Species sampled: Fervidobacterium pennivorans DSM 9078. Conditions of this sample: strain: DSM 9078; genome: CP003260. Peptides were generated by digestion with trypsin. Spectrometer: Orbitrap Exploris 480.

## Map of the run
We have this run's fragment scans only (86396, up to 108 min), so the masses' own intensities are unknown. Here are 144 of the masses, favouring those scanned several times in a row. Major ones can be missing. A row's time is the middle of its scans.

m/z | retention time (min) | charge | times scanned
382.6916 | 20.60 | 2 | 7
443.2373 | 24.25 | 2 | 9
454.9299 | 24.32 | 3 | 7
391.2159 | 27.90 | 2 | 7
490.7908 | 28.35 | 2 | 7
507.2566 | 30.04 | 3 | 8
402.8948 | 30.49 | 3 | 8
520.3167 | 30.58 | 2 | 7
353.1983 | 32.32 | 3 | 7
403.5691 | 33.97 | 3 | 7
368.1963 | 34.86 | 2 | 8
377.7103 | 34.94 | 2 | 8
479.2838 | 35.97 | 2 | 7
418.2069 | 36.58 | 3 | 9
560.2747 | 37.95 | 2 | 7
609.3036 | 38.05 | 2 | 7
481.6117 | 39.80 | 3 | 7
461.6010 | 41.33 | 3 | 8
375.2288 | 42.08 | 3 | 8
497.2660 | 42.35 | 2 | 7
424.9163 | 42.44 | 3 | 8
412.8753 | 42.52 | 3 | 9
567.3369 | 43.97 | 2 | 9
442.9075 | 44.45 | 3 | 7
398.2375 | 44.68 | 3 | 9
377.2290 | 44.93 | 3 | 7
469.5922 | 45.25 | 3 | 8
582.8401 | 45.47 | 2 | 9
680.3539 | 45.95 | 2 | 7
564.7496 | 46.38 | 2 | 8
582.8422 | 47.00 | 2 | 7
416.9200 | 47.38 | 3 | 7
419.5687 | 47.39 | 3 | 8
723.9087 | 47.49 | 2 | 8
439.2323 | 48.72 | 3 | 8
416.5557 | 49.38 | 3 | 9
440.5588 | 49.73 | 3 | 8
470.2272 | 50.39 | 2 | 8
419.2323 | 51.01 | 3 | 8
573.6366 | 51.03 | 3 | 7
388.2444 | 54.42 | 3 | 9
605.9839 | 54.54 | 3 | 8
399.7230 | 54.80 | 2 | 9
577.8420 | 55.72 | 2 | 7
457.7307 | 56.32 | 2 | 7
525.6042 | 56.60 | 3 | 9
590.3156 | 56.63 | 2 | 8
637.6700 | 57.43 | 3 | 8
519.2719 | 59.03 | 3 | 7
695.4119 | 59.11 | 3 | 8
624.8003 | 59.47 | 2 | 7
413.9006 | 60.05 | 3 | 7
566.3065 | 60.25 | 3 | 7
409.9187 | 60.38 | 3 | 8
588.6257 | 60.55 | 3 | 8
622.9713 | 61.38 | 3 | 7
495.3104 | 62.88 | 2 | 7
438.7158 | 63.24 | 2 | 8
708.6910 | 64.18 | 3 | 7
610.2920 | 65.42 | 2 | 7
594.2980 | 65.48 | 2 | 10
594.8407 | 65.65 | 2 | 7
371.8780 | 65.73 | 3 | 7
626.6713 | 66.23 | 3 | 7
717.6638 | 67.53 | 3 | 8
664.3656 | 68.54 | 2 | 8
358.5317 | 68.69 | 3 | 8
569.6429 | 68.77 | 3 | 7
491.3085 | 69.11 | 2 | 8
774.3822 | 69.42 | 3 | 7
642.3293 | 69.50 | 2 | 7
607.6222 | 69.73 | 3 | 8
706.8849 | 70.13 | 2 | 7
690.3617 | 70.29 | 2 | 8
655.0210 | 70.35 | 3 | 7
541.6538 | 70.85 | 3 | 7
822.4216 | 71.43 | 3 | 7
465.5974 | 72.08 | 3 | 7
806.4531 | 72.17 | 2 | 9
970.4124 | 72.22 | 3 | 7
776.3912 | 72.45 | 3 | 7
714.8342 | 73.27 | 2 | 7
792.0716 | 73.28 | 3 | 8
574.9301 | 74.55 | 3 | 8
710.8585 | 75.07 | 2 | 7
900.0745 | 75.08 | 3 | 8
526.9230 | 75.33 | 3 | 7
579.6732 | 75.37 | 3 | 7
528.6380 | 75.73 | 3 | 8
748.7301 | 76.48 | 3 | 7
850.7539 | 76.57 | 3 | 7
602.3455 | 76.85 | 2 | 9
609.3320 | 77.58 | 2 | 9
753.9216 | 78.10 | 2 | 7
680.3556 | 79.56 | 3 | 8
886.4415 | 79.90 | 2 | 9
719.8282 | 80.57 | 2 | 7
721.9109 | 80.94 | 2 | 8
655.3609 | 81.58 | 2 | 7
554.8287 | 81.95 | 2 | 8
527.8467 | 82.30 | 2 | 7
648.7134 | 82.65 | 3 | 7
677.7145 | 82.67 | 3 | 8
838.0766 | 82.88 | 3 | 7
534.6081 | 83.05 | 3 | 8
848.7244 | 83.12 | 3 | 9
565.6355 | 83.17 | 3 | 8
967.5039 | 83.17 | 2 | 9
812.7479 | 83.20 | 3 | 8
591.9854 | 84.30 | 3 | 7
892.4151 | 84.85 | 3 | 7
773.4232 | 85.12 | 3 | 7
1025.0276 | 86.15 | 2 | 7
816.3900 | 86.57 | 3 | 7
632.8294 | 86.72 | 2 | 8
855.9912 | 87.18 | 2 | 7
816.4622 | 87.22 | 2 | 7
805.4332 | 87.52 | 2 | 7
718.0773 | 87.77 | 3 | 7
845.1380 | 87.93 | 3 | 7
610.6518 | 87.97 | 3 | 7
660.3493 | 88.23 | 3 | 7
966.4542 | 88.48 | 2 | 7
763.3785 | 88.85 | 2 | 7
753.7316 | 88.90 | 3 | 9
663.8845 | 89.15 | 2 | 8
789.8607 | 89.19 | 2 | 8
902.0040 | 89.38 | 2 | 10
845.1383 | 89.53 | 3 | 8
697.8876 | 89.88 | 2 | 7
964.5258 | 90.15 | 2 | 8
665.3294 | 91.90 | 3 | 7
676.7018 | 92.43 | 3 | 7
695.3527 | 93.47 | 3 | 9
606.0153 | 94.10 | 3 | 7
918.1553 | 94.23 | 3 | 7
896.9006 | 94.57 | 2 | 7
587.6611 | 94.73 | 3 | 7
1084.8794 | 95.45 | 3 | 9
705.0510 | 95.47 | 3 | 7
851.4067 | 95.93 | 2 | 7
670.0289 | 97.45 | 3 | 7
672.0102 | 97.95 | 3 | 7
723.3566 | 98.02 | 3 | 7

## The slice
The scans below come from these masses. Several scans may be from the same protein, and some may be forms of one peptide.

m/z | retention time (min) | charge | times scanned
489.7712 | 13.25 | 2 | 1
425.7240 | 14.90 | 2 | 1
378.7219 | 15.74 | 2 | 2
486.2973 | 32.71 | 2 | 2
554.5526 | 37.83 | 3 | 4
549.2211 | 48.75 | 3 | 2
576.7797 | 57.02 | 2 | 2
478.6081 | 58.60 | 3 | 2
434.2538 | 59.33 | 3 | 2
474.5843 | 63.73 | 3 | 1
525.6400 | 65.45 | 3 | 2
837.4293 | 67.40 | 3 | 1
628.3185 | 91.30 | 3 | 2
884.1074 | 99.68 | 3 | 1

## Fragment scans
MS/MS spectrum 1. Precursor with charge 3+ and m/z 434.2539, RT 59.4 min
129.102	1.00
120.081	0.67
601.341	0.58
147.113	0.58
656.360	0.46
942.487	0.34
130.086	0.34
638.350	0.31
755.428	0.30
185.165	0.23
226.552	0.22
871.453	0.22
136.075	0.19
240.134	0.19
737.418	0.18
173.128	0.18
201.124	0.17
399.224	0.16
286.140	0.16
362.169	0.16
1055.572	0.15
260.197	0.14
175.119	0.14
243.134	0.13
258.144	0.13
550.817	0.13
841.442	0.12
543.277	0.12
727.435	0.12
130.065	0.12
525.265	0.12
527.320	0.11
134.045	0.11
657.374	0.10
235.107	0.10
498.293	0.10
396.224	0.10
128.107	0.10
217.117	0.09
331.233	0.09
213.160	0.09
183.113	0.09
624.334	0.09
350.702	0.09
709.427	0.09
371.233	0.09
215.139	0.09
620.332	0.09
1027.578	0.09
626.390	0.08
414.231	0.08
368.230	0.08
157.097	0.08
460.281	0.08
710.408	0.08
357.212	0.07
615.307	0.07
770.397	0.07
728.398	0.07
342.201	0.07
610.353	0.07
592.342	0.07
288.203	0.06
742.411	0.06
Rank 1: VTEREILEAIK [99%]
Source protein: Dehydrogenase (Ferpe_0972, H9UC39)
What each peak is:
129.102	1.00 y1-H2O
120.081	0.67 ?
601.341	0.58 y10 2+
147.113	0.58 y1
656.360	0.46 ?
942.487	0.34 ?
130.086	0.34 y1-NH3
638.350	0.31 ?
755.428	0.30 ?
185.165	0.23 ?
226.552	0.22 ?
871.453	0.22 ?
136.075	0.19 ?
240.134	0.19 ?
737.418	0.18 ?
173.128	0.18 a2
201.124	0.17 b2
399.224	0.16 ?
286.140	0.16 ?
362.169	0.16 ?
1055.572	0.15 ?
260.197	0.14 y2
175.119	0.14 ?
243.134	0.13 ?
258.144	0.13 ?
550.817	0.13 y9 2+
841.442	0.12 ?
543.277	0.12 ?
727.435	0.12 ?
130.065	0.12 ?
525.265	0.12 ?
527.320	0.11 ?
134.045	0.11 ?
657.374	0.10 ?
235.107	0.10 ?
498.293	0.10 ?
396.224	0.10 ?
128.107	0.10 ?
217.117	0.09 ?
331.233	0.09 y3
213.160	0.09 ?
183.113	0.09 b2-H2O
624.334	0.09 ?
350.702	0.09 ?
709.427	0.09 ?
371.233	0.09 ?
215.139	0.09 ?
620.332	0.09 ?
1027.578	0.09 ?
626.390	0.08 ?
414.231	0.08 ?
368.230	0.08 ?
157.097	0.08 ?
460.281	0.08 y4
710.408	0.08 ?
357.212	0.07 ?
615.307	0.07 b5
770.397	0.07 ?
728.398	0.07 b6
342.201	0.07 ?
610.353	0.07 ?
592.342	0.07 y10-H2O 2+
288.203	0.06 ?
742.411	0.06 ?

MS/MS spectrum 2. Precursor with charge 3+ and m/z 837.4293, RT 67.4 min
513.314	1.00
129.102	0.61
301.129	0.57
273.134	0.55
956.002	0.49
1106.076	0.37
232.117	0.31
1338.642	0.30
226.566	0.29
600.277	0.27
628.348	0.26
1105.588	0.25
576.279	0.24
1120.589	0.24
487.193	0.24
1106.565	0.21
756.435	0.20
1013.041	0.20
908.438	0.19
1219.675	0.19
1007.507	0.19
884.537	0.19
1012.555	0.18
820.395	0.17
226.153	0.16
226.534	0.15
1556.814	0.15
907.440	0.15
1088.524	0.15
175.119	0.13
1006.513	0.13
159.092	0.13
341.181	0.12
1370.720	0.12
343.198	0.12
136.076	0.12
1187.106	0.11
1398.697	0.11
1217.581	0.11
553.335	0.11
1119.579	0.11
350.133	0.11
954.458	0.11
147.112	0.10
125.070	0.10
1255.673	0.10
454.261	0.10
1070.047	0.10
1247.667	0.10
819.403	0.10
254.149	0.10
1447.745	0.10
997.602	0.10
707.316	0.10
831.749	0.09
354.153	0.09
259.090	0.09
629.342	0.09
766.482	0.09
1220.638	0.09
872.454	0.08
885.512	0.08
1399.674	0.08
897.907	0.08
Rank 1: HYADLPASVWDEEIKKDPLAGR [99%]
Source protein: Dehydrogenase (Ferpe_0972, H9UC39)
What each peak is:
513.314	1.00 y5
129.102	0.61 ?
301.129	0.57 b2
273.134	0.55 a2
956.002	0.49 y17 2+
1106.076	0.37 ?
232.117	0.31 ?
1338.642	0.30 ?
226.566	0.29 ?
600.277	0.27 b5
628.348	0.26 y6
1105.588	0.25 y20 2+
576.279	0.24 ?
1120.589	0.24 ?
487.193	0.24 b4
1106.565	0.21 ?
756.435	0.20 y7
1013.041	0.20 ?
908.438	0.19 ?
1219.675	0.19 ?
1007.507	0.19 ?
884.537	0.19 y8
1012.555	0.18 y18 2+
820.395	0.17 ?
226.153	0.16 ?
226.534	0.15 ?
1556.814	0.15 y13
907.440	0.15 ?
1088.524	0.15 ?
175.119	0.13 y1
1006.513	0.13 ?
159.092	0.13 immonium W
341.181	0.12 int(KDP)
1370.720	0.12 y12
343.198	0.12 ?
136.076	0.12 immonium Y
1187.106	0.11 y21 2+
1398.697	0.11 ?
1217.581	0.11 ?
553.335	0.11 ?
1119.579	0.11 ?
350.133	0.11 int(YAD)
954.458	0.11 b9
147.112	0.10 ?
125.070	0.10 ?
1255.673	0.10 ?
454.261	0.10 ?
1070.047	0.10 y19 2+
1247.667	0.10 ?
819.403	0.10 ?
254.149	0.10 ?
1447.745	0.10 ?
997.602	0.10 y9
707.316	0.10 ?
831.749	0.09 precursor-NH3 3+
354.153	0.09 b3-H2O
259.090	0.09 int(EE)
629.342	0.09 ?
766.482	0.09 ?
1220.638	0.09 ?
872.454	0.08 ?
885.512	0.08 ?
1399.674	0.08 ?
897.907	0.08 ?

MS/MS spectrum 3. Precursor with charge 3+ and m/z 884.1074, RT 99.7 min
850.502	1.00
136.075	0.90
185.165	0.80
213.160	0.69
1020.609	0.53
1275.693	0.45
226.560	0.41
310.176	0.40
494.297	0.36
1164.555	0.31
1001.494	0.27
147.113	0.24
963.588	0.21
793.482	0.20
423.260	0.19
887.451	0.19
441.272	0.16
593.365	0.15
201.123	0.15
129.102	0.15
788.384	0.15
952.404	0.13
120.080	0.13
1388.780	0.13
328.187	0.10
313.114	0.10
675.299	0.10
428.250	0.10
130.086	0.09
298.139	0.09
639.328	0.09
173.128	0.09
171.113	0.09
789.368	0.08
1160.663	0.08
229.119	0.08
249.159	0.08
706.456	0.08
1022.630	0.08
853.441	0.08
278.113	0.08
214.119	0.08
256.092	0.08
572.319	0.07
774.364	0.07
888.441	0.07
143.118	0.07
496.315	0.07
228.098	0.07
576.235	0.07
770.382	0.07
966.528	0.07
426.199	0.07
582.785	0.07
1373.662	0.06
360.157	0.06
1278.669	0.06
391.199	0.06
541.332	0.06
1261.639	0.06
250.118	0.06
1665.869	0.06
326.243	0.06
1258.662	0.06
Rank 1: no confident match

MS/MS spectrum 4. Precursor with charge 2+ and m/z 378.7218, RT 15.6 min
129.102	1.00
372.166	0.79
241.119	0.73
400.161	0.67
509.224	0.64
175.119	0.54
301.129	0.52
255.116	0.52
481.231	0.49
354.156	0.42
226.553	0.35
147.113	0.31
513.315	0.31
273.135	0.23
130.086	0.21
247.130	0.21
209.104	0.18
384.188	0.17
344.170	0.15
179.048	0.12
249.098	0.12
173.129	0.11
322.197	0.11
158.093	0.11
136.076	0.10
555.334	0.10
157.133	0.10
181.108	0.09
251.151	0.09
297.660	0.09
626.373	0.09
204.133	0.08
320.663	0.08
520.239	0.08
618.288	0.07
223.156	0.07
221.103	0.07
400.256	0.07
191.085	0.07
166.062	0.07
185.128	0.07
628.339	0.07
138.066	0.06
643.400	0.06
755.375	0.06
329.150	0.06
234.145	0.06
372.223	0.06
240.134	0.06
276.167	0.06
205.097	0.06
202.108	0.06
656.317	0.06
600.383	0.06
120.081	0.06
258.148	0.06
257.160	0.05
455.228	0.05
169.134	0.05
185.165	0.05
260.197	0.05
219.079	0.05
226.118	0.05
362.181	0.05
Against scan 2, this peptide measures about 1753.84 Da lighter. Shared peaks include scan 2's y1, y5 and y6.
Rank 1: KDPLAGR [90%]
Source protein: Dehydrogenase (Ferpe_0972, H9UC39)
What each peak is:
129.102	1.00 ?
372.166	0.79 ?
241.119	0.73 ?
400.161	0.67 ?
509.224	0.64 ?
175.119	0.54 y1
301.129	0.52 ?
255.116	0.52 ?
481.231	0.49 ?
354.156	0.42 ?
226.553	0.35 ?
147.113	0.31 ?
513.315	0.31 y5
273.135	0.23 ?
130.086	0.21 ?
247.130	0.21 ?
209.104	0.18 ?
384.188	0.17 ?
344.170	0.15 ?
179.048	0.12 ?
249.098	0.12 ?
173.129	0.11 ?
322.197	0.11 ?
158.093	0.11 y1-NH3
136.076	0.10 ?
555.334	0.10 ?
157.133	0.10 ?
181.108	0.09 ?
251.151	0.09 ?
297.660	0.09 ?
626.373	0.09 ?
204.133	0.08 ?
320.663	0.08 ?
520.239	0.08 ?
618.288	0.07 ?
223.156	0.07 ?
221.103	0.07 ?
400.256	0.07 ?
191.085	0.07 ?
166.062	0.07 ?
185.128	0.07 ?
628.339	0.07 y6
138.066	0.06 ?
643.400	0.06 ?
755.375	0.06 ?
329.150	0.06 ?
234.145	0.06 ?
372.223	0.06 ?
240.134	0.06 ?
276.167	0.06 ?
205.097	0.06 ?
202.108	0.06 ?
656.317	0.06 ?
600.383	0.06 ?
120.081	0.06 ?
258.148	0.06 ?
257.160	0.05 y5 2+
455.228	0.05 ?
169.134	0.05 ?
185.165	0.05 ?
260.197	0.05 ?
219.079	0.05 ?
226.118	0.05 b2-H2O
362.181	0.05 ?

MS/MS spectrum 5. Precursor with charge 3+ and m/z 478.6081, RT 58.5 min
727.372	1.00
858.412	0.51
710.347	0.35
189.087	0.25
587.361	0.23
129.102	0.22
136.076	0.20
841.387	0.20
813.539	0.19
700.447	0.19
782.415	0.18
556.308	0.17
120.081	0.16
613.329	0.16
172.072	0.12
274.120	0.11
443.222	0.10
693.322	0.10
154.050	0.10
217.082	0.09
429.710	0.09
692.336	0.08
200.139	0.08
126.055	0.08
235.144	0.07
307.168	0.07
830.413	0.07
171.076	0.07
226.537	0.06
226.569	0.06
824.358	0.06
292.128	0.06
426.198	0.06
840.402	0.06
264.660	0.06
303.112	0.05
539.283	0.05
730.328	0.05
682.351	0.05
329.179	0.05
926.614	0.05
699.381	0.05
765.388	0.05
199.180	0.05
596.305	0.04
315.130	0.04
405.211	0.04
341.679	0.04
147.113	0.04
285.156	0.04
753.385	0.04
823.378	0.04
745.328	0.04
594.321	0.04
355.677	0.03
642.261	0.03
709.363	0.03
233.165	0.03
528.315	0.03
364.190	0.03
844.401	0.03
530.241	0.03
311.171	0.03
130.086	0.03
Rank 1: SEGSFILLGQVRK [99%]
Source protein: Dehydrogenase (Ferpe_0972, H9UC39)
What each peak is:
727.372	1.00 ?
858.412	0.51 ?
710.347	0.35 ?
189.087	0.25 a2
587.361	0.23 y5
129.102	0.22 y1-H2O
136.076	0.20 ?
841.387	0.20 ?
813.539	0.19 ?
700.447	0.19 y6
782.415	0.18 ?
556.308	0.17 ?
120.081	0.16 immonium F
613.329	0.16 ?
172.072	0.12 ?
274.120	0.11 ?
443.222	0.10 ?
693.322	0.10 ?
154.050	0.10 ?
217.082	0.09 b2
429.710	0.09 ?
692.336	0.08 ?
200.139	0.08 ?
126.055	0.08 ?
235.144	0.07 ?
307.168	0.07 ?
830.413	0.07 ?
171.076	0.07 ?
226.537	0.06 ?
226.569	0.06 ?
824.358	0.06 ?
292.128	0.06 ?
426.198	0.06 ?
840.402	0.06 ?
264.660	0.06 ?
303.112	0.05 ?
539.283	0.05 ?
730.328	0.05 ?
682.351	0.05 ?
329.179	0.05 ?
926.614	0.05 y8
699.381	0.05 ?
765.388	0.05 ?
199.180	0.05 ?
596.305	0.04 ?
315.130	0.04 ?
405.211	0.04 ?
341.679	0.04 ?
147.113	0.04 y1
285.156	0.04 ?
753.385	0.04 ?
823.378	0.04 ?
745.328	0.04 ?
594.321	0.04 ?
355.677	0.03 ?
642.261	0.03 ?
709.363	0.03 ?
233.165	0.03 ?
528.315	0.03 ?
364.190	0.03 ?
844.401	0.03 ?
530.241	0.03 ?
311.171	0.03 ?
130.086	0.03 y1-NH3

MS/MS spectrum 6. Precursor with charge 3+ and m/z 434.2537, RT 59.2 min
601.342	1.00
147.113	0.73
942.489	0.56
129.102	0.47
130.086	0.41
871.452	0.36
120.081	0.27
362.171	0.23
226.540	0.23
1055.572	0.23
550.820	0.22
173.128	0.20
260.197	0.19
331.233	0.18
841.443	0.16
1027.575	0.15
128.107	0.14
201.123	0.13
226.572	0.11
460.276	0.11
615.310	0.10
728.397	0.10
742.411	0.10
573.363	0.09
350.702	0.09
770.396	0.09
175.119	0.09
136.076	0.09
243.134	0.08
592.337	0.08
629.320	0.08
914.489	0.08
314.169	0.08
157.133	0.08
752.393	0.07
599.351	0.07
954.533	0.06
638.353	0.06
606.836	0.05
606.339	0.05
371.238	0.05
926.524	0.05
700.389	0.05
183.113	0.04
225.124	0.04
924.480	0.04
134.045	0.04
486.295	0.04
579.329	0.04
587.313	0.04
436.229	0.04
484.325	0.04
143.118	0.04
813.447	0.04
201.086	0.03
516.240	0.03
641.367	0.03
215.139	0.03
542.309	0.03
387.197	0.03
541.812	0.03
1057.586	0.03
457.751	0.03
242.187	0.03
The same precursor as scan 1 and at about the same time. The peaks in common include scan 1's b5, b6, y1, y2, y3, y4, y9 2+ and y10 2+.
Rank 1: VTEREILEAIK [99%]
Source protein: Dehydrogenase (Ferpe_0972, H9UC39)
What each peak is:
601.342	1.00 y10 2+
147.113	0.73 y1
942.489	0.56 ?
129.102	0.47 y1-H2O
130.086	0.41 y1-NH3
871.452	0.36 ?
120.081	0.27 ?
362.171	0.23 ?
226.540	0.23 ?
1055.572	0.23 ?
550.820	0.22 y9 2+
173.128	0.20 a2
260.197	0.19 y2
331.233	0.18 y3
841.443	0.16 ?
1027.575	0.15 ?
128.107	0.14 ?
201.123	0.13 b2
226.572	0.11 ?
460.276	0.11 y4
615.310	0.10 b5
728.397	0.10 b6
742.411	0.10 ?
573.363	0.09 y5
350.702	0.09 ?
770.396	0.09 ?
175.119	0.09 ?
136.076	0.09 ?
243.134	0.08 int(EI)
592.337	0.08 y10-H2O 2+
629.320	0.08 ?
914.489	0.08 ?
314.169	0.08 int(LEA)
157.133	0.08 ?
752.393	0.07 ?
599.351	0.07 ?
954.533	0.06 ?
638.353	0.06 ?
606.836	0.05 ?
606.339	0.05 ?
371.238	0.05 ?
926.524	0.05 ?
700.389	0.05 ?
183.113	0.04 b2-H2O
225.124	0.04 int(EI-H2O)
924.480	0.04 ?
134.045	0.04 ?
486.295	0.04 y8 2+
579.329	0.04 ?
587.313	0.04 a5
436.229	0.04 ?
484.325	0.04 ?
143.118	0.04 ?
813.447	0.04 ?
201.086	0.03 int(EA)
516.240	0.03 int(TERE)
641.367	0.03 ?
215.139	0.03 int(EI-CO)
542.309	0.03 y9-NH3 2+
387.197	0.03 int(TER)
541.812	0.03 y9-H2O 2+
1057.586	0.03 ?
457.751	0.03 ?
242.187	0.03 y2-H2O

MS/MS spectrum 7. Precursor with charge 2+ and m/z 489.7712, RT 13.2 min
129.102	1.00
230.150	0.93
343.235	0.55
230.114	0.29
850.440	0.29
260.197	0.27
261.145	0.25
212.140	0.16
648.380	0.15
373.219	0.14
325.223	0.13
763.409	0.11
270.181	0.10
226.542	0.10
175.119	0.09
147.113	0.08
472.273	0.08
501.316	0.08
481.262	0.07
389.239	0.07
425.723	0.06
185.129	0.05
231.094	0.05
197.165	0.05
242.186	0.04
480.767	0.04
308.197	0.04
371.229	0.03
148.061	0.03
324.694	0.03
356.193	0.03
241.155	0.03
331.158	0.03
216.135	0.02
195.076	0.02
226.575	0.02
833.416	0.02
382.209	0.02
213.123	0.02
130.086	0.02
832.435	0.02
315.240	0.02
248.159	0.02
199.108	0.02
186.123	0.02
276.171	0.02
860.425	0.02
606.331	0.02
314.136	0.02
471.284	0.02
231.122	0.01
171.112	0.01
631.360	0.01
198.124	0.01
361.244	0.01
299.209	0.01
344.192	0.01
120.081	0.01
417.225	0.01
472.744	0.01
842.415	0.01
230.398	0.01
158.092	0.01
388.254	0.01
Rank 1: KSDFKPTR [99%]
Source protein: Dehydrogenase (Ferpe_0972, H9UC39)
What each peak is:
129.102	1.00 ?
230.150	0.93 ?
343.235	0.55 ?
230.114	0.29 ?
850.440	0.29 y7
260.197	0.27 ?
261.145	0.25 ?
212.140	0.16 ?
648.380	0.15 y5
373.219	0.14 y3
325.223	0.13 ?
763.409	0.11 y6
270.181	0.10 ?
226.542	0.10 ?
175.119	0.09 y1
147.113	0.08 ?
472.273	0.08 ?
501.316	0.08 y4
481.262	0.07 precursor-NH3 2+
389.239	0.07 ?
425.723	0.06 y7 2+
185.129	0.05 ?
231.094	0.05 ?
197.165	0.05 ?
242.186	0.04 ?
480.767	0.04 precursor-H2O 2+
308.197	0.04 ?
371.229	0.03 ?
148.061	0.03 ?
324.694	0.03 y5 2+
356.193	0.03 y3-NH3
241.155	0.03 ?
331.158	0.03 b3
216.135	0.02 b2
195.076	0.02 ?
226.575	0.02 ?
833.416	0.02 y7-NH3
382.209	0.02 y6 2+
213.123	0.02 ?
130.086	0.02 ?
832.435	0.02 y7-H2O
315.240	0.02 ?
248.159	0.02 ?
199.108	0.02 b2-NH3
186.123	0.02 ?
276.171	0.02 y2
860.425	0.02 ?
606.331	0.02 b5
314.136	0.02 b3-NH3
471.284	0.02 ?
231.122	0.01 ?
171.112	0.01 ?
631.360	0.01 y5-NH3
198.124	0.01 b2-H2O
361.244	0.01 ?
299.209	0.01 ?
344.192	0.01 ?
120.081	0.01 immonium F
417.225	0.01 ?
472.744	0.01 ?
842.415	0.01 ?
230.398	0.01 ?
158.092	0.01 y1-NH3
388.254	0.01 ?

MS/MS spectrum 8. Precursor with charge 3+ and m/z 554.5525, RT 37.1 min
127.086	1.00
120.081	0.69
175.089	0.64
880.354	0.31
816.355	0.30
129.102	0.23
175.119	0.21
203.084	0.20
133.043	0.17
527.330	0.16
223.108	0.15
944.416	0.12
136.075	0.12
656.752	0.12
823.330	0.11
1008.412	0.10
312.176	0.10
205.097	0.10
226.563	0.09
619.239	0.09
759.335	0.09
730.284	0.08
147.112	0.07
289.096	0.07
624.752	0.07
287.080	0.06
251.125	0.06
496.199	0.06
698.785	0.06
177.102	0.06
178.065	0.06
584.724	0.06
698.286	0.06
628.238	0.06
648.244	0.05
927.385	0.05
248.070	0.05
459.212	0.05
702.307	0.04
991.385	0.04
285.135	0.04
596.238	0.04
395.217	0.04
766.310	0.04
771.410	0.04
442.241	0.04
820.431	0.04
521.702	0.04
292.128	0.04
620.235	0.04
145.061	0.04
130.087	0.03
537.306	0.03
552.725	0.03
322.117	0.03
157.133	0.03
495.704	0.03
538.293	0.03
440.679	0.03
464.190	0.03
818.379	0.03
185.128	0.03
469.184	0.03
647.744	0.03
Rank 1: AMFGSC[Carbamidomethyl]QGGFC[Carbamidomethyl]M[Oxidation]HR [99%]
Source protein: Dehydrogenase (Ferpe_0972, H9UC39)
What each peak is:
127.086	1.00 ?
120.081	0.69 immonium F
175.089	0.64 a2
880.354	0.31 y7
816.355	0.30 y7-CH4SO
129.102	0.23 ?
175.119	0.21 y1
203.084	0.20 b2
133.043	0.17 immonium C(cam)
527.330	0.16 ?
223.108	0.15 ?
944.416	0.12 y8-CH4SO
136.075	0.12 ?
656.752	0.12 y11 2+
823.330	0.11 y6
1008.412	0.10 y8
312.176	0.10 y2
205.097	0.10 int(FG)
226.563	0.09 ?
619.239	0.09 y4
759.335	0.09 y6-CH4SO
730.284	0.08 y12 2+
147.112	0.07 ?
289.096	0.07 int(C[Carbamidomethyl]Q)
624.752	0.07 y11-CH4SO 2+
287.080	0.06 ?
251.125	0.06 ?
496.199	0.06 y8-NH3 2+
698.785	0.06 y12-CH4SO 2+ isotope
177.102	0.06 int(FG-CO)
178.065	0.06 ?
584.724	0.06 y9 2+
698.286	0.06 y12-CH4SO 2+
628.238	0.06 y10 2+
648.244	0.05 y11-NH3 2+
927.385	0.05 ?
248.070	0.05 int(SC[Carbamidomethyl])
459.212	0.05 y3
702.307	0.04 ?
991.385	0.04 y8-NH3
285.135	0.04 ?
596.238	0.04 y10-CH4SO 2+
395.217	0.04 y3-CH4SO
766.310	0.04 y5
771.410	0.04 ?
442.241	0.04 ?
820.431	0.04 ?
521.702	0.04 ?
292.128	0.04 int(FGS)
620.235	0.04 ?
145.061	0.04 int(GS)
130.087	0.03 ?
537.306	0.03 ?
552.725	0.03 y9-CH4SO 2+
322.117	0.03 ?
157.133	0.03 ?
495.704	0.03 ?
538.293	0.03 ?
440.679	0.03 y7 2+
464.190	0.03 ?
818.379	0.03 ?
185.128	0.03 ?
469.184	0.03 ?
647.744	0.03 y11-H2O 2+

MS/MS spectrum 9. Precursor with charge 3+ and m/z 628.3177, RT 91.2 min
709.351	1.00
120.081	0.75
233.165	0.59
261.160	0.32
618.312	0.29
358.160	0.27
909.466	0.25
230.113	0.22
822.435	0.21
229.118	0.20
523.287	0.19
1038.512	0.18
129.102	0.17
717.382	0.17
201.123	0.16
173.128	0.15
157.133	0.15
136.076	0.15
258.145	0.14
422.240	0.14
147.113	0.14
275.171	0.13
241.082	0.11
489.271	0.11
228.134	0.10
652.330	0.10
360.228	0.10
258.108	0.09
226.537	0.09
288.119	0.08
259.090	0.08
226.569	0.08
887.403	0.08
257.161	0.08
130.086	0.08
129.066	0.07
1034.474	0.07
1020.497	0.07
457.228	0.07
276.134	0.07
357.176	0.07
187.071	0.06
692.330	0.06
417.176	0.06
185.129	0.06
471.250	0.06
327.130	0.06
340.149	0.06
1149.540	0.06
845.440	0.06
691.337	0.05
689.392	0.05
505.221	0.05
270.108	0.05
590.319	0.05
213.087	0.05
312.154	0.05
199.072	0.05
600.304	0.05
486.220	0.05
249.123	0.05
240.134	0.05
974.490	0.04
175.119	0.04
Rank 1: FIVEEVQESIGETFQK [99%]
Source protein: Dehydrogenase (Ferpe_0972, H9UC39)
What each peak is:
709.351	1.00 y6
120.081	0.75 immonium F
233.165	0.59 a2
261.160	0.32 b2
618.312	0.29 b5
358.160	0.27 int(VEE)
909.466	0.25 y8
230.113	0.22 int(QE-CO)
822.435	0.21 y7
229.118	0.20 int(VE)
523.287	0.19 y4
1038.512	0.18 y9
129.102	0.17 y1-H2O
717.382	0.17 b6
201.123	0.16 int(SI)
173.128	0.15 int(SI-CO)
157.133	0.15 ?
136.076	0.15 ?
258.145	0.14 y2-NH3
422.240	0.14 y3
147.113	0.14 y1
275.171	0.13 y2
241.082	0.11 int(EE-H2O)
489.271	0.11 b4
228.134	0.10 int(VQ)
652.330	0.10 y5
360.228	0.10 b3
258.108	0.09 int(QE)
226.537	0.09 ?
288.119	0.08 int(GET)
259.090	0.08 int(EE)
226.569	0.08 ?
887.403	0.08 ?
257.161	0.08 y2-H2O
130.086	0.08 y1-NH3
129.066	0.07 ?
1034.474	0.07 ?
1020.497	0.07 y9-H2O
457.228	0.07 int(VEEV)
276.134	0.07 int(FQ)
357.176	0.07 int(EVQ)
187.071	0.06 int(GE)
692.330	0.06 y6-NH3
417.176	0.06 ?
185.129	0.06 ?
471.250	0.06 ?
327.130	0.06 ?
340.149	0.06 int(VEE-H2O)
1149.540	0.06 y10-NH3
845.440	0.06 b7
691.337	0.05 y6-H2O
689.392	0.05 a6
505.221	0.05 ?
270.108	0.05 int(GET-H2O)
590.319	0.05 a5
213.087	0.05 ?
312.154	0.05 ?
199.072	0.05 ?
600.304	0.05 b5-H2O
486.220	0.05 int(EEVQ)
249.123	0.05 int(TF)
240.134	0.05 ?
974.490	0.04 b8
175.119	0.04 ?

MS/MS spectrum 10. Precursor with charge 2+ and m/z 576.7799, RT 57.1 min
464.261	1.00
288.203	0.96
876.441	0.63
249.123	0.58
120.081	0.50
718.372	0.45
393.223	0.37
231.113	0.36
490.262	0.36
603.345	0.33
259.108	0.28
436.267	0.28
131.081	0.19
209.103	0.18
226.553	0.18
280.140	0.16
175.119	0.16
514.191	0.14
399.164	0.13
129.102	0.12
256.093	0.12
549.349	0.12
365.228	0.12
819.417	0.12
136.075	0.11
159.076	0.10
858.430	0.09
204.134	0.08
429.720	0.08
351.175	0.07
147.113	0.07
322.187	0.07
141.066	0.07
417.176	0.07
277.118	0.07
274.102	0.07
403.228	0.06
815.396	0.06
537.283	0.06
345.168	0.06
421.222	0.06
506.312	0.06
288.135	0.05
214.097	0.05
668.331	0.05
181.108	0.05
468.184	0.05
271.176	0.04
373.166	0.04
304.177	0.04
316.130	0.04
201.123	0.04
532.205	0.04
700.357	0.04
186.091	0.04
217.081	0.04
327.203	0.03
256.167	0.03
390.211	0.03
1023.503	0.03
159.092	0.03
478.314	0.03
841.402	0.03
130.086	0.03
Rank 1: EFGTDISDIR [99%]
Source protein: Dehydrogenase (Ferpe_0972, H9UC39)
What each peak is:
464.261	1.00 ?
288.203	0.96 y2
876.441	0.63 y8
249.123	0.58 a2
120.081	0.50 immonium F
718.372	0.45 y6
393.223	0.37 ?
231.113	0.36 ?
490.262	0.36 y4
603.345	0.33 y5
259.108	0.28 b2-H2O
436.267	0.28 ?
131.081	0.19 int(GT-CO)
209.103	0.18 ?
226.553	0.18 ?
280.140	0.16 ?
175.119	0.16 y1
514.191	0.14 ?
399.164	0.13 ?
129.102	0.12 ?
256.093	0.12 int(GTD-H2O)
549.349	0.12 ?
365.228	0.12 ?
819.417	0.12 y7
136.075	0.11 ?
159.076	0.10 int(GT)
858.430	0.09 y8-H2O
204.134	0.08 ?
429.720	0.08 y8-H2O 2+
351.175	0.07 y6-NH3 2+
147.113	0.07 ?
322.187	0.07 ?
141.066	0.07 int(GT-H2O)
417.176	0.07 b4-H2O
277.118	0.07 b2
274.102	0.07 int(GTD)
403.228	0.06 y3
815.396	0.06 ?
537.283	0.06 ?
345.168	0.06 ?
421.222	0.06 ?
506.312	0.06 ?
288.135	0.05 ?
214.097	0.05 ?
668.331	0.05 ?
181.108	0.05 ?
468.184	0.05 ?
271.176	0.04 y2-NH3
373.166	0.04 ?
304.177	0.04 ?
316.130	0.04 b3-H2O
201.123	0.04 int(IS)
532.205	0.04 b5-H2O
700.357	0.04 y6-H2O
186.091	0.04 ?
217.081	0.04 int(TD)
327.203	0.03 ?
256.167	0.03 ?
390.211	0.03 ?
1023.503	0.03 y9
159.092	0.03 ?
478.314	0.03 ?
841.402	0.03 ?
130.086	0.03 ?

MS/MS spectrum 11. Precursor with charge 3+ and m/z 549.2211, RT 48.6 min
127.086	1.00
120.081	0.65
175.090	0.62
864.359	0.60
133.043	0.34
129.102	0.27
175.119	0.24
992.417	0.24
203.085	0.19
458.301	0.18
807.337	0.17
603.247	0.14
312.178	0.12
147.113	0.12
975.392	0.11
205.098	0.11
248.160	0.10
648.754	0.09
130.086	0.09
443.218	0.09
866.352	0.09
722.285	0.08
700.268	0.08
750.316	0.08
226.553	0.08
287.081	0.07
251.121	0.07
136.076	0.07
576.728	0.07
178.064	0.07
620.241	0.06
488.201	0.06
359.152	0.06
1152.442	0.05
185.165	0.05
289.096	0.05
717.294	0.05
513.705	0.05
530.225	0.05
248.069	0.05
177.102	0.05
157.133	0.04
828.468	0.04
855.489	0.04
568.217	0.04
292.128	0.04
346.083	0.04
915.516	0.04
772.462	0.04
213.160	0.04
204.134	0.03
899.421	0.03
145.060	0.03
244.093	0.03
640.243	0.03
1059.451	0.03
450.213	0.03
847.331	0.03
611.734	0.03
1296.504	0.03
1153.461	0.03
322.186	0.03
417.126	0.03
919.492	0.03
Against scan 8, the neutral mass is about 15.99 Da lighter. Shared peaks include scan 8's b2, y1 and y2. Moved by the same mass: that scan's y3 to 443.22, y4 to 603.25, y5 to 750.32, y6 to 807.34, y7 to 864.36.
Rank 1: AMFGSC[Carbamidomethyl]QGGFC[Carbamidomethyl]MHR [99%]
Source protein: Dehydrogenase (Ferpe_0972, H9UC39)
What each peak is:
127.086	1.00 ?
120.081	0.65 immonium F
175.090	0.62 a2
864.359	0.60 y7
133.043	0.34 immonium C(cam)
129.102	0.27 ?
175.119	0.24 y1
992.417	0.24 y8
203.085	0.19 b2
458.301	0.18 ?
807.337	0.17 y6
603.247	0.14 y4
312.178	0.12 y2
147.113	0.12 ?
975.392	0.11 y8-NH3
205.098	0.11 int(FG)
248.160	0.10 ?
648.754	0.09 y11 2+
130.086	0.09 ?
443.218	0.09 y3
866.352	0.09 ?
722.285	0.08 y12 2+
700.268	0.08 ?
750.316	0.08 y5
226.553	0.08 ?
287.081	0.07 ?
251.121	0.07 ?
136.076	0.07 ?
576.728	0.07 y9 2+
178.064	0.07 ?
620.241	0.06 y10 2+
488.201	0.06 y8-NH3 2+
359.152	0.06 ?
1152.442	0.05 y9
185.165	0.05 ?
289.096	0.05 int(C[Carbamidomethyl]Q)
717.294	0.05 ?
513.705	0.05 ?
530.225	0.05 ?
248.069	0.05 int(SC[Carbamidomethyl])
177.102	0.05 int(FG-CO)
157.133	0.04 ?
828.468	0.04 ?
855.489	0.04 ?
568.217	0.04 y9-NH3 2+
292.128	0.04 int(FGS)
346.083	0.04 ?
915.516	0.04 ?
772.462	0.04 ?
213.160	0.04 ?
204.134	0.03 ?
899.421	0.03 ?
145.060	0.03 int(GS)
244.093	0.03 ?
640.243	0.03 y11-NH3 2+
1059.451	0.03 ?
450.213	0.03 ?
847.331	0.03 y7-NH3
611.734	0.03 y10-NH3 2+
1296.504	0.03 y11
1153.461	0.03 ?
322.186	0.03 ?
417.126	0.03 ?
919.492	0.03 ?

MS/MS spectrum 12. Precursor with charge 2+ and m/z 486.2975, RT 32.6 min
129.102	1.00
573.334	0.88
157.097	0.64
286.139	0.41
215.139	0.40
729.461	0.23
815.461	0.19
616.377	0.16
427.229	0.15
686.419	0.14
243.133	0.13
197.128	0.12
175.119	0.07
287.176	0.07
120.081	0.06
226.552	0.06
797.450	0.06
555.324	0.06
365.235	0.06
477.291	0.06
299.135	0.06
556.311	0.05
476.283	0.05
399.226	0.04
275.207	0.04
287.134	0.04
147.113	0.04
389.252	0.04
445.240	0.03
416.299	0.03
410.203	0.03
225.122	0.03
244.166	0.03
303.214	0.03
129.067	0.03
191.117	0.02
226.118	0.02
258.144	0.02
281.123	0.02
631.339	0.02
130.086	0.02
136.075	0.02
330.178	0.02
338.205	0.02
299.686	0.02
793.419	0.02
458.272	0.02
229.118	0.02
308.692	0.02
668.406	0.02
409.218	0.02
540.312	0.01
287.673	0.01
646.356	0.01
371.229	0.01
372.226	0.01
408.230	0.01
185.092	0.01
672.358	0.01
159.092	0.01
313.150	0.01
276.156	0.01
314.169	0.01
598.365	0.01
Rank 1: EILEAIKR [70%]; other [30%]
Source protein: Dehydrogenase (Ferpe_0972, H9UC39), if the peptide is right
What each peak is:
129.102	1.00 ?
573.334	0.88 ?
157.097	0.64 ?
286.139	0.41 ?
215.139	0.40 a2
729.461	0.23 y6
815.461	0.19 ?
616.377	0.16 y5
427.229	0.15 ?
686.419	0.14 ?
243.133	0.13 b2
197.128	0.12 ?
175.119	0.07 y1
287.176	0.07 ?
120.081	0.06 ?
226.552	0.06 ?
797.450	0.06 ?
555.324	0.06 ?
365.235	0.06 y6 2+
477.291	0.06 precursor-H2O 2+
299.135	0.06 ?
556.311	0.05 ?
476.283	0.05 ?
399.226	0.04 ?
275.207	0.04 ?
287.134	0.04 ?
147.113	0.04 ?
389.252	0.04 ?
445.240	0.03 ?
416.299	0.03 y3
410.203	0.03 ?
225.122	0.03 b2-H2O
244.166	0.03 ?
303.214	0.03 y2
129.067	0.03 ?
191.117	0.02 ?
226.118	0.02 ?
258.144	0.02 ?
281.123	0.02 ?
631.339	0.02 ?
130.086	0.02 ?
136.075	0.02 ?
330.178	0.02 ?
338.205	0.02 b3-H2O
299.686	0.02 y5-H2O 2+
793.419	0.02 ?
458.272	0.02 ?
229.118	0.02 ?
308.692	0.02 y5 2+
668.406	0.02 ?
409.218	0.02 ?
540.312	0.01 ?
287.673	0.01 ?
646.356	0.01 ?
371.229	0.01 ?
372.226	0.01 ?
408.230	0.01 ?
185.092	0.01 ?
672.358	0.01 ?
159.092	0.01 ?
313.150	0.01 ?
276.156	0.01 ?
314.169	0.01 int(LEA)
598.365	0.01 y5-H2O

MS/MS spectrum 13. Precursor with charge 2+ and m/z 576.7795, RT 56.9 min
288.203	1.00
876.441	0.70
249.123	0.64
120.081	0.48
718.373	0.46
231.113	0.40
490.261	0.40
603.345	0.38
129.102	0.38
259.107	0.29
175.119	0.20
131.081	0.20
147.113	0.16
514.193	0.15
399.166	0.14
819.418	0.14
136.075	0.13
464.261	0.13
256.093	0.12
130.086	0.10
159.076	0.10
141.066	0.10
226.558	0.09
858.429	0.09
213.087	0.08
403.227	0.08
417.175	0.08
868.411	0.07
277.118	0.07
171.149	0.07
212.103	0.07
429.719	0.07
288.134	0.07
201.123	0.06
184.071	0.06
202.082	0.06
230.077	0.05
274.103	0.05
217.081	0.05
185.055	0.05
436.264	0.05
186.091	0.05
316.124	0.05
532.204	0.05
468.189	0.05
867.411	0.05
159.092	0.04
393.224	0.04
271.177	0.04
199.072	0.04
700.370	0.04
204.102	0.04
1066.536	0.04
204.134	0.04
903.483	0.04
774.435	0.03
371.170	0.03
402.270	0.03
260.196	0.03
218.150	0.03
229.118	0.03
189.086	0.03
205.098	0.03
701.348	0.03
Same precursor as scan 10 and at about the same time. The peaks in common include scan 10's y1, y2, y3, y4, y5, y6, y7 and y8.
Rank 1: EFGTDISDIR [99%]
Source protein: Dehydrogenase (Ferpe_0972, H9UC39)
What each peak is:
288.203	1.00 y2
876.441	0.70 y8
249.123	0.64 a2
120.081	0.48 immonium F
718.373	0.46 y6
231.113	0.40 ?
490.261	0.40 y4
603.345	0.38 y5
129.102	0.38 ?
259.107	0.29 b2-H2O
175.119	0.20 y1
131.081	0.20 int(GT-CO)
147.113	0.16 ?
514.193	0.15 ?
399.166	0.14 ?
819.418	0.14 y7
136.075	0.13 ?
464.261	0.13 ?
256.093	0.12 int(GTD-H2O)
130.086	0.10 ?
159.076	0.10 int(GT)
141.066	0.10 int(GT-H2O)
226.558	0.09 ?
858.429	0.09 y8-H2O
213.087	0.08 ?
403.227	0.08 y3
417.175	0.08 b4-H2O
868.411	0.07 ?
277.118	0.07 b2
171.149	0.07 ?
212.103	0.07 ?
429.719	0.07 y8-H2O 2+
288.134	0.07 ?
201.123	0.06 int(IS)
184.071	0.06 ?
202.082	0.06 ?
230.077	0.05 ?
274.103	0.05 int(GTD)
217.081	0.05 int(TD)
185.055	0.05 ?
436.264	0.05 ?
186.091	0.05 ?
316.124	0.05 ?
532.204	0.05 b5-H2O
468.189	0.05 ?
867.411	0.05 ?
159.092	0.04 ?
393.224	0.04 ?
271.177	0.04 y2-NH3
199.072	0.04 int(TD-H2O)
700.370	0.04 ?
204.102	0.04 ?
1066.536	0.04 ?
204.134	0.04 ?
903.483	0.04 ?
774.435	0.03 ?
371.170	0.03 ?
402.270	0.03 ?
260.196	0.03 ?
218.150	0.03 ?
229.118	0.03 int(DI)
189.086	0.03 int(TD-CO)
205.098	0.03 int(FG)
701.348	0.03 y6-NH3

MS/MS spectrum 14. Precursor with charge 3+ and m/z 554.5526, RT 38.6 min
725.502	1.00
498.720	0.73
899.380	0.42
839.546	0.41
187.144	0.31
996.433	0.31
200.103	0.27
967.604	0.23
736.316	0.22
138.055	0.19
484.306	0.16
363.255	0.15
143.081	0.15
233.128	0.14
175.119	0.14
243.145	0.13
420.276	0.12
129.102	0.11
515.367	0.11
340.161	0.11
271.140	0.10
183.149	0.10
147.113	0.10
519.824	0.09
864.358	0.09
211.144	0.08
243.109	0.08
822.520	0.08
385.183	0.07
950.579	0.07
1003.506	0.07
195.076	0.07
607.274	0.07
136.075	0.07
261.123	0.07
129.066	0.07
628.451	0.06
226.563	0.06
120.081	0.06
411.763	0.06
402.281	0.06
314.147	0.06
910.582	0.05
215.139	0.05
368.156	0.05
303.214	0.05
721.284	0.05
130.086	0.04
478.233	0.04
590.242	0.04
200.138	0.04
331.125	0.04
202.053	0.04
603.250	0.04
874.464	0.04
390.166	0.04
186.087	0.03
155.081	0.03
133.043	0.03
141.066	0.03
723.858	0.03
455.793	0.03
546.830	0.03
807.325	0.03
Relative to scan 11, the neutral mass is about 15.99 Da heavier. The peaks in common include that scan's y1, y4, y6 and y7.
Rank 1: AM[Oxidation]FGSC[Carbamidomethyl]QGGFC[Carbamidomethyl]MHR [90%]
Source protein: Dehydrogenase (Ferpe_0972, H9UC39)
What each peak is:
725.502	1.00 ?
498.720	0.73 ?
899.380	0.42 ?
839.546	0.41 ?
187.144	0.31 ?
996.433	0.31 ?
200.103	0.27 ?
967.604	0.23 ?
736.316	0.22 ?
138.055	0.19 ?
484.306	0.16 ?
363.255	0.15 ?
143.081	0.15 ?
233.128	0.14 ?
175.119	0.14 y1
243.145	0.13 ?
420.276	0.12 ?
129.102	0.11 ?
515.367	0.11 ?
340.161	0.11 ?
271.140	0.10 ?
183.149	0.10 ?
147.113	0.10 ?
519.824	0.09 ?
864.358	0.09 y7
211.144	0.08 ?
243.109	0.08 ?
822.520	0.08 ?
385.183	0.07 ?
950.579	0.07 ?
1003.506	0.07 ?
195.076	0.07 ?
607.274	0.07 ?
136.075	0.07 ?
261.123	0.07 ?
129.066	0.07 ?
628.451	0.06 ?
226.563	0.06 ?
120.081	0.06 immonium F
411.763	0.06 ?
402.281	0.06 ?
314.147	0.06 ?
910.582	0.05 ?
215.139	0.05 ?
368.156	0.05 ?
303.214	0.05 ?
721.284	0.05 ?
130.086	0.04 ?
478.233	0.04 ?
590.242	0.04 ?
200.138	0.04 ?
331.125	0.04 ?
202.053	0.04 ?
603.250	0.04 y4
874.464	0.04 ?
390.166	0.04 ?
186.087	0.03 ?
155.081	0.03 b2-CH4SO
133.043	0.03 immonium C(cam)
141.066	0.03 ?
723.858	0.03 ?
455.793	0.03 ?
546.830	0.03 ?
807.325	0.03 y6
Likely also present: IPYEEAMEK [z=2] - 147.11 [y1]; 211.14 [b2]; 478.23 [y4]; 607.27 [y5]; 736.32 [y6]; 899.38 [y7]; 996.43 [y8]

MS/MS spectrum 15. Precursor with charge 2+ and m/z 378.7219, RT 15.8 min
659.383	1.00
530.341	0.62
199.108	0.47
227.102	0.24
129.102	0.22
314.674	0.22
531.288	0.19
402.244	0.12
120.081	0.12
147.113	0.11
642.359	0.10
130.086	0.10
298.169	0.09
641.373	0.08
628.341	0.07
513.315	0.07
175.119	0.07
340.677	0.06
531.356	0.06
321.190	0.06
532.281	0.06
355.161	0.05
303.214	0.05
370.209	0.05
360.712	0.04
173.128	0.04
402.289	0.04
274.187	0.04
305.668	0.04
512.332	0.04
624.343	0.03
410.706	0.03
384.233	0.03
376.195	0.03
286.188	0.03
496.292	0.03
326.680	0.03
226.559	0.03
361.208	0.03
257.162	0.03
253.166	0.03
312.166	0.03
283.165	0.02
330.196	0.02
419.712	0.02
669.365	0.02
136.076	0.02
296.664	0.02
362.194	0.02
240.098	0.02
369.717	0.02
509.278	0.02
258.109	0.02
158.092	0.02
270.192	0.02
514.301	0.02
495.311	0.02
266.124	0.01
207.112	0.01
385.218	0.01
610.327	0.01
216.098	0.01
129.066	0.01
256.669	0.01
Same precursor as scan 4 and at about the same time. Recurring here: scan 4's y1, y5, y5 2+ and y6.
Rank 1: KDPLAGR [85%]; other [15%]
Source protein: Dehydrogenase (Ferpe_0972, H9UC39)
What each peak is:
659.383	1.00 ?
530.341	0.62 ?
199.108	0.47 ?
227.102	0.24 b2-NH3
129.102	0.22 ?
314.674	0.22 y6 2+
531.288	0.19 ?
402.244	0.12 ?
120.081	0.12 ?
147.113	0.11 ?
642.359	0.10 ?
130.086	0.10 ?
298.169	0.09 ?
641.373	0.08 ?
628.341	0.07 y6
513.315	0.07 y5
175.119	0.07 y1
340.677	0.06 ?
531.356	0.06 ?
321.190	0.06 ?
532.281	0.06 ?
355.161	0.05 ?
303.214	0.05 ?
370.209	0.05 precursor-NH3 2+
360.712	0.04 ?
173.128	0.04 ?
402.289	0.04 ?
274.187	0.04 ?
305.668	0.04 y6-H2O 2+
512.332	0.04 ?
624.343	0.03 ?
410.706	0.03 ?
384.233	0.03 ?
376.195	0.03 ?
286.188	0.03 ?
496.292	0.03 y5-NH3
326.680	0.03 ?
226.559	0.03 ?
361.208	0.03 ?
257.162	0.03 y5 2+
253.166	0.03 ?
312.166	0.03 ?
283.165	0.02 ?
330.196	0.02 ?
419.712	0.02 ?
669.365	0.02 ?
136.076	0.02 ?
296.664	0.02 ?
362.194	0.02 ?
240.098	0.02 ?
369.717	0.02 precursor-H2O 2+
509.278	0.02 ?
258.109	0.02 ?
158.092	0.02 y1-NH3
270.192	0.02 ?
514.301	0.02 ?
495.311	0.02 ?
266.124	0.01 ?
207.112	0.01 ?
385.218	0.01 ?
610.327	0.01 y6-H2O
216.098	0.01 ?
129.066	0.01 ?
256.669	0.01 ?

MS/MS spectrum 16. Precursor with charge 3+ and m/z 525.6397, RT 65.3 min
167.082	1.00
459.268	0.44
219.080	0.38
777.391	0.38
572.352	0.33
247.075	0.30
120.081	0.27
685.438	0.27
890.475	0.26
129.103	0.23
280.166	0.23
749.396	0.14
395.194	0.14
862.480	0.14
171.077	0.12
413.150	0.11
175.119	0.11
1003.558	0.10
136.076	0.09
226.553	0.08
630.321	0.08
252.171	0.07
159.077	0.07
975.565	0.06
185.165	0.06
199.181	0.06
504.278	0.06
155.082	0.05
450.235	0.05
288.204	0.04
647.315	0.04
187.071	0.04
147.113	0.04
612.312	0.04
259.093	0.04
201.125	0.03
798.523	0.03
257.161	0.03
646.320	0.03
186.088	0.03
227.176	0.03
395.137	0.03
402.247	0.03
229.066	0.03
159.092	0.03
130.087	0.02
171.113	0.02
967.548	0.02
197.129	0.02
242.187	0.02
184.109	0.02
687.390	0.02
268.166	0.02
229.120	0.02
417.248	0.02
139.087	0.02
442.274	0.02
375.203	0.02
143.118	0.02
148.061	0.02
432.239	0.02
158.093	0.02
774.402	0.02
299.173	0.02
Rank 1: LRSEGSFILLGQVR [99%]
Source protein: Dehydrogenase (Ferpe_0972, H9UC39)
What each peak is:
167.082	1.00 ?
459.268	0.44 y4
219.080	0.38 ?
777.391	0.38 b7
572.352	0.33 y5
247.075	0.30 ?
120.081	0.27 immonium F
685.438	0.27 y6
890.475	0.26 b8
129.103	0.23 ?
280.166	0.23 ?
749.396	0.14 a7
395.194	0.14 ?
862.480	0.14 a8
171.077	0.12 ?
413.150	0.11 ?
175.119	0.11 y1
1003.558	0.10 b9
136.076	0.09 ?
226.553	0.08 ?
630.321	0.08 b6
252.171	0.07 ?
159.077	0.07 ?
975.565	0.06 a9
185.165	0.06 ?
199.181	0.06 ?
504.278	0.06 ?
155.082	0.05 ?
450.235	0.05 ?
288.204	0.04 ?
647.315	0.04 ?
187.071	0.04 ?
147.113	0.04 ?
612.312	0.04 b6-H2O
259.093	0.04 ?
201.125	0.03 ?
798.523	0.03 y7
257.161	0.03 y2-NH3
646.320	0.03 ?
186.088	0.03 ?
227.176	0.03 ?
395.137	0.03 ?
402.247	0.03 y3
229.066	0.03 ?
159.092	0.03 ?
130.087	0.02 ?
171.113	0.02 ?
967.548	0.02 ?
197.129	0.02 ?
242.187	0.02 ?
184.109	0.02 ?
687.390	0.02 ?
268.166	0.02 ?
229.120	0.02 ?
417.248	0.02 ?
139.087	0.02 ?
442.274	0.02 ?
375.203	0.02 ?
143.118	0.02 ?
148.061	0.02 ?
432.239	0.02 ?
158.093	0.02 y1-NH3
774.402	0.02 ?
299.173	0.02 int(LGQ)

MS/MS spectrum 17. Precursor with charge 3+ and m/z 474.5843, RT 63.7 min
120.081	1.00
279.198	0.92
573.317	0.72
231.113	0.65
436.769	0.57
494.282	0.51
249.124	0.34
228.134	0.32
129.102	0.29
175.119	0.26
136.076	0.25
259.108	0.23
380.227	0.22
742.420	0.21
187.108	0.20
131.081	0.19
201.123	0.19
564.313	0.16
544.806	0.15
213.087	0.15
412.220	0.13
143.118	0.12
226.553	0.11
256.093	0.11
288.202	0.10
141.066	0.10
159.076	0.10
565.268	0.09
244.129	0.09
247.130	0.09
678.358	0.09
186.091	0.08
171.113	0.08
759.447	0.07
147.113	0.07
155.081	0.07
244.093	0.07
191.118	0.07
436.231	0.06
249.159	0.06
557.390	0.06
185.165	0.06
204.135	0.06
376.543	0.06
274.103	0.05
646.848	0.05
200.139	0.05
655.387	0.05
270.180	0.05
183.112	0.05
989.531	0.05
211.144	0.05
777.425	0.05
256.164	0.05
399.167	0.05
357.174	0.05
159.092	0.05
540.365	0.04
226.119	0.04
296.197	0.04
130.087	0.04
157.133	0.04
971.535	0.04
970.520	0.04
Compared with scan 10, the neutral mass is about 269.19 Da heavier. Shared peaks include that scan's y1 and y2. Moved by the same mass: that scan's y4 to 759.45 (y6 here).
Rank 1: EFGTDISDIRLR [99%]
Source protein: Dehydrogenase (Ferpe_0972, H9UC39)
What each peak is:
120.081	1.00 immonium F
279.198	0.92 y4 2+
573.317	0.72 y10 2+
231.113	0.65 ?
436.769	0.57 y7 2+
494.282	0.51 y8 2+
249.124	0.34 a2
228.134	0.32 ?
129.102	0.29 ?
175.119	0.26 y1
136.076	0.25 ?
259.108	0.23 b2-H2O
380.227	0.22 y6 2+
742.420	0.21 y6-NH3
187.108	0.20 ?
131.081	0.19 int(GT-CO)
201.123	0.19 int(IS)
564.313	0.16 y10-H2O 2+
544.806	0.15 y9 2+
213.087	0.15 ?
412.220	0.13 ?
143.118	0.12 ?
226.553	0.11 ?
256.093	0.11 int(GTD-H2O)
288.202	0.10 y2
141.066	0.10 int(GT-H2O)
159.076	0.10 int(GT)
565.268	0.09 ?
244.129	0.09 ?
247.130	0.09 ?
678.358	0.09 ?
186.091	0.08 ?
171.113	0.08 ?
759.447	0.07 y6
147.113	0.07 ?
155.081	0.07 ?
244.093	0.07 ?
191.118	0.07 ?
436.231	0.06 ?
249.159	0.06 ?
557.390	0.06 y4
185.165	0.06 ?
204.135	0.06 ?
376.543	0.06 ?
274.103	0.05 int(GTD)
646.848	0.05 y11 2+
200.139	0.05 ?
655.387	0.05 y5-NH3
270.180	0.05 ?
183.112	0.05 int(IS-H2O)
989.531	0.05 ?
211.144	0.05 ?
777.425	0.05 ?
256.164	0.05 ?
399.167	0.05 ?
357.174	0.05 ?
159.092	0.05 ?
540.365	0.04 y4-NH3
226.119	0.04 ?
296.197	0.04 ?
130.087	0.04 ?
157.133	0.04 ?
971.535	0.04 ?
970.520	0.04 ?
Likely also present: GIVLEGFGR [z=2] - 171.11 [b2]; 270.18 [b3]; 436.23 [y4]; 678.36 [y6]; 777.43 [y7]

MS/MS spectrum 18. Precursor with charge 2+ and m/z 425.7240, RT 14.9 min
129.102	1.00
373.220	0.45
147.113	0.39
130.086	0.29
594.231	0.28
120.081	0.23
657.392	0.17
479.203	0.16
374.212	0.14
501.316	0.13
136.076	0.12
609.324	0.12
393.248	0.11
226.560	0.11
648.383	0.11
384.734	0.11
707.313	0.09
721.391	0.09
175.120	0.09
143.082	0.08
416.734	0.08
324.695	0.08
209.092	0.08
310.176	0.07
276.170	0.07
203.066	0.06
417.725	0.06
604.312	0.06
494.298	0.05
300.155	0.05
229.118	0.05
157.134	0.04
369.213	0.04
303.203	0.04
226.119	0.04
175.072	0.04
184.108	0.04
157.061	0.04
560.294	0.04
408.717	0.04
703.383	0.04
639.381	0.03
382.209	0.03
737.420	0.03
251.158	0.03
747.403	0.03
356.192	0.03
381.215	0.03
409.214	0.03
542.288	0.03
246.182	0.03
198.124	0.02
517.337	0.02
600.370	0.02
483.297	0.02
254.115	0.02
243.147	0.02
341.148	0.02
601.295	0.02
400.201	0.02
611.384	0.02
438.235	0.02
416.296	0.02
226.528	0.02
Against scan 7, this peptide measures about 128.09 Da lighter. Shared peaks include that scan's y1, y2, y3, y4, y5, y5 2+ and y6 2+. Moved by the same mass: scan 7's b3 to 203.07 (b2 here).
Rank 1: SDFKPTR [95%]
Source protein: Dehydrogenase (Ferpe_0972, H9UC39)
What each peak is:
129.102	1.00 ?
373.220	0.45 y3
147.113	0.39 ?
130.086	0.29 ?
594.231	0.28 ?
120.081	0.23 immonium F
657.392	0.17 ?
479.203	0.16 ?
374.212	0.14 ?
501.316	0.13 y4
136.076	0.12 ?
609.324	0.12 ?
393.248	0.11 ?
226.560	0.11 ?
648.383	0.11 y5
384.734	0.11 ?
707.313	0.09 ?
721.391	0.09 ?
175.120	0.09 y1
143.082	0.08 ?
416.734	0.08 ?
324.695	0.08 y5 2+
209.092	0.08 ?
310.176	0.07 ?
276.170	0.07 y2
203.066	0.06 b2
417.725	0.06 ?
604.312	0.06 ?
494.298	0.05 ?
300.155	0.05 ?
229.118	0.05 ?
157.134	0.04 ?
369.213	0.04 ?
303.203	0.04 ?
226.119	0.04 ?
175.072	0.04 a2
184.108	0.04 ?
157.061	0.04 ?
560.294	0.04 ?
408.717	0.04 ?
703.383	0.04 ?
639.381	0.03 ?
382.209	0.03 y6 2+
737.420	0.03 ?
251.158	0.03 y4 2+
747.403	0.03 ?
356.192	0.03 y3-NH3
381.215	0.03 ?
409.214	0.03 ?
542.288	0.03 ?
246.182	0.03 ?
198.124	0.02 ?
517.337	0.02 ?
600.370	0.02 ?
483.297	0.02 ?
254.115	0.02 ?
243.147	0.02 ?
341.148	0.02 ?
601.295	0.02 ?
400.201	0.02 ?
611.384	0.02 ?
438.235	0.02 ?
416.296	0.02 ?
226.528	0.02 ?
Likely also present: KGM[Oxidation]TIGVK [z=2] - 147.11 [y1]; 246.18 [y2]; 303.20 [y3]; 517.34 [y5]; 604.31 [b6]; 703.38 [b7]; 721.39 [y7]

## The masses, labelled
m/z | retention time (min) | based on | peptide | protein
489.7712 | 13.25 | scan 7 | KSDFKPTR | Dehydrogenase (H9UC39)
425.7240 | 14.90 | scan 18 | SDFKPTR | Dehydrogenase (H9UC39)
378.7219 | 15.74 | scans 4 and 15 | KDPLAGR | Dehydrogenase (H9UC39)
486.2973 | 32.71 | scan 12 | EILEAIKR (uncertain) | Dehydrogenase (H9UC39), if the peptide is right
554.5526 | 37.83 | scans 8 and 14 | AMFGSC[Carbamidomethyl]QGGFC[Carbamidomethyl]M[Oxidation]HR | Dehydrogenase (H9UC39)
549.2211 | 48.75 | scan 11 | AMFGSC[Carbamidomethyl]QGGFC[Carbamidomethyl]MHR | Dehydrogenase (H9UC39)
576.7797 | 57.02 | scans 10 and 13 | EFGTDISDIR | Dehydrogenase (H9UC39)
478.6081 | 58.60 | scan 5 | SEGSFILLGQVRK | Dehydrogenase (H9UC39)
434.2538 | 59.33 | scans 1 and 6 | VTEREILEAIK | Dehydrogenase (H9UC39)
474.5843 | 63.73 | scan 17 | EFGTDISDIRLR | Dehydrogenase (H9UC39)
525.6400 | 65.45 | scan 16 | LRSEGSFILLGQVR | Dehydrogenase (H9UC39)
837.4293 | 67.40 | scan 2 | HYADLPASVWDEEIKKDPLAGR | Dehydrogenase (H9UC39)
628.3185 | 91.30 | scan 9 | FIVEEVQESIGETFQK | Dehydrogenase (H9UC39)
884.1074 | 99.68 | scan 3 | unknown | -

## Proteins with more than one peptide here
- Scans 1, 2, 4, 5, 6, 7, 8, 9, 10, 11, 13, 14, 15, 16, 17 and 18: 11 peptides of Dehydrogenase (Ferpe_0972, H9UC39). These scans cover residues 353-376, 381-402, 410-420, 435-448 and 456-480 of its 480 residues. Scan 12 may belong here too.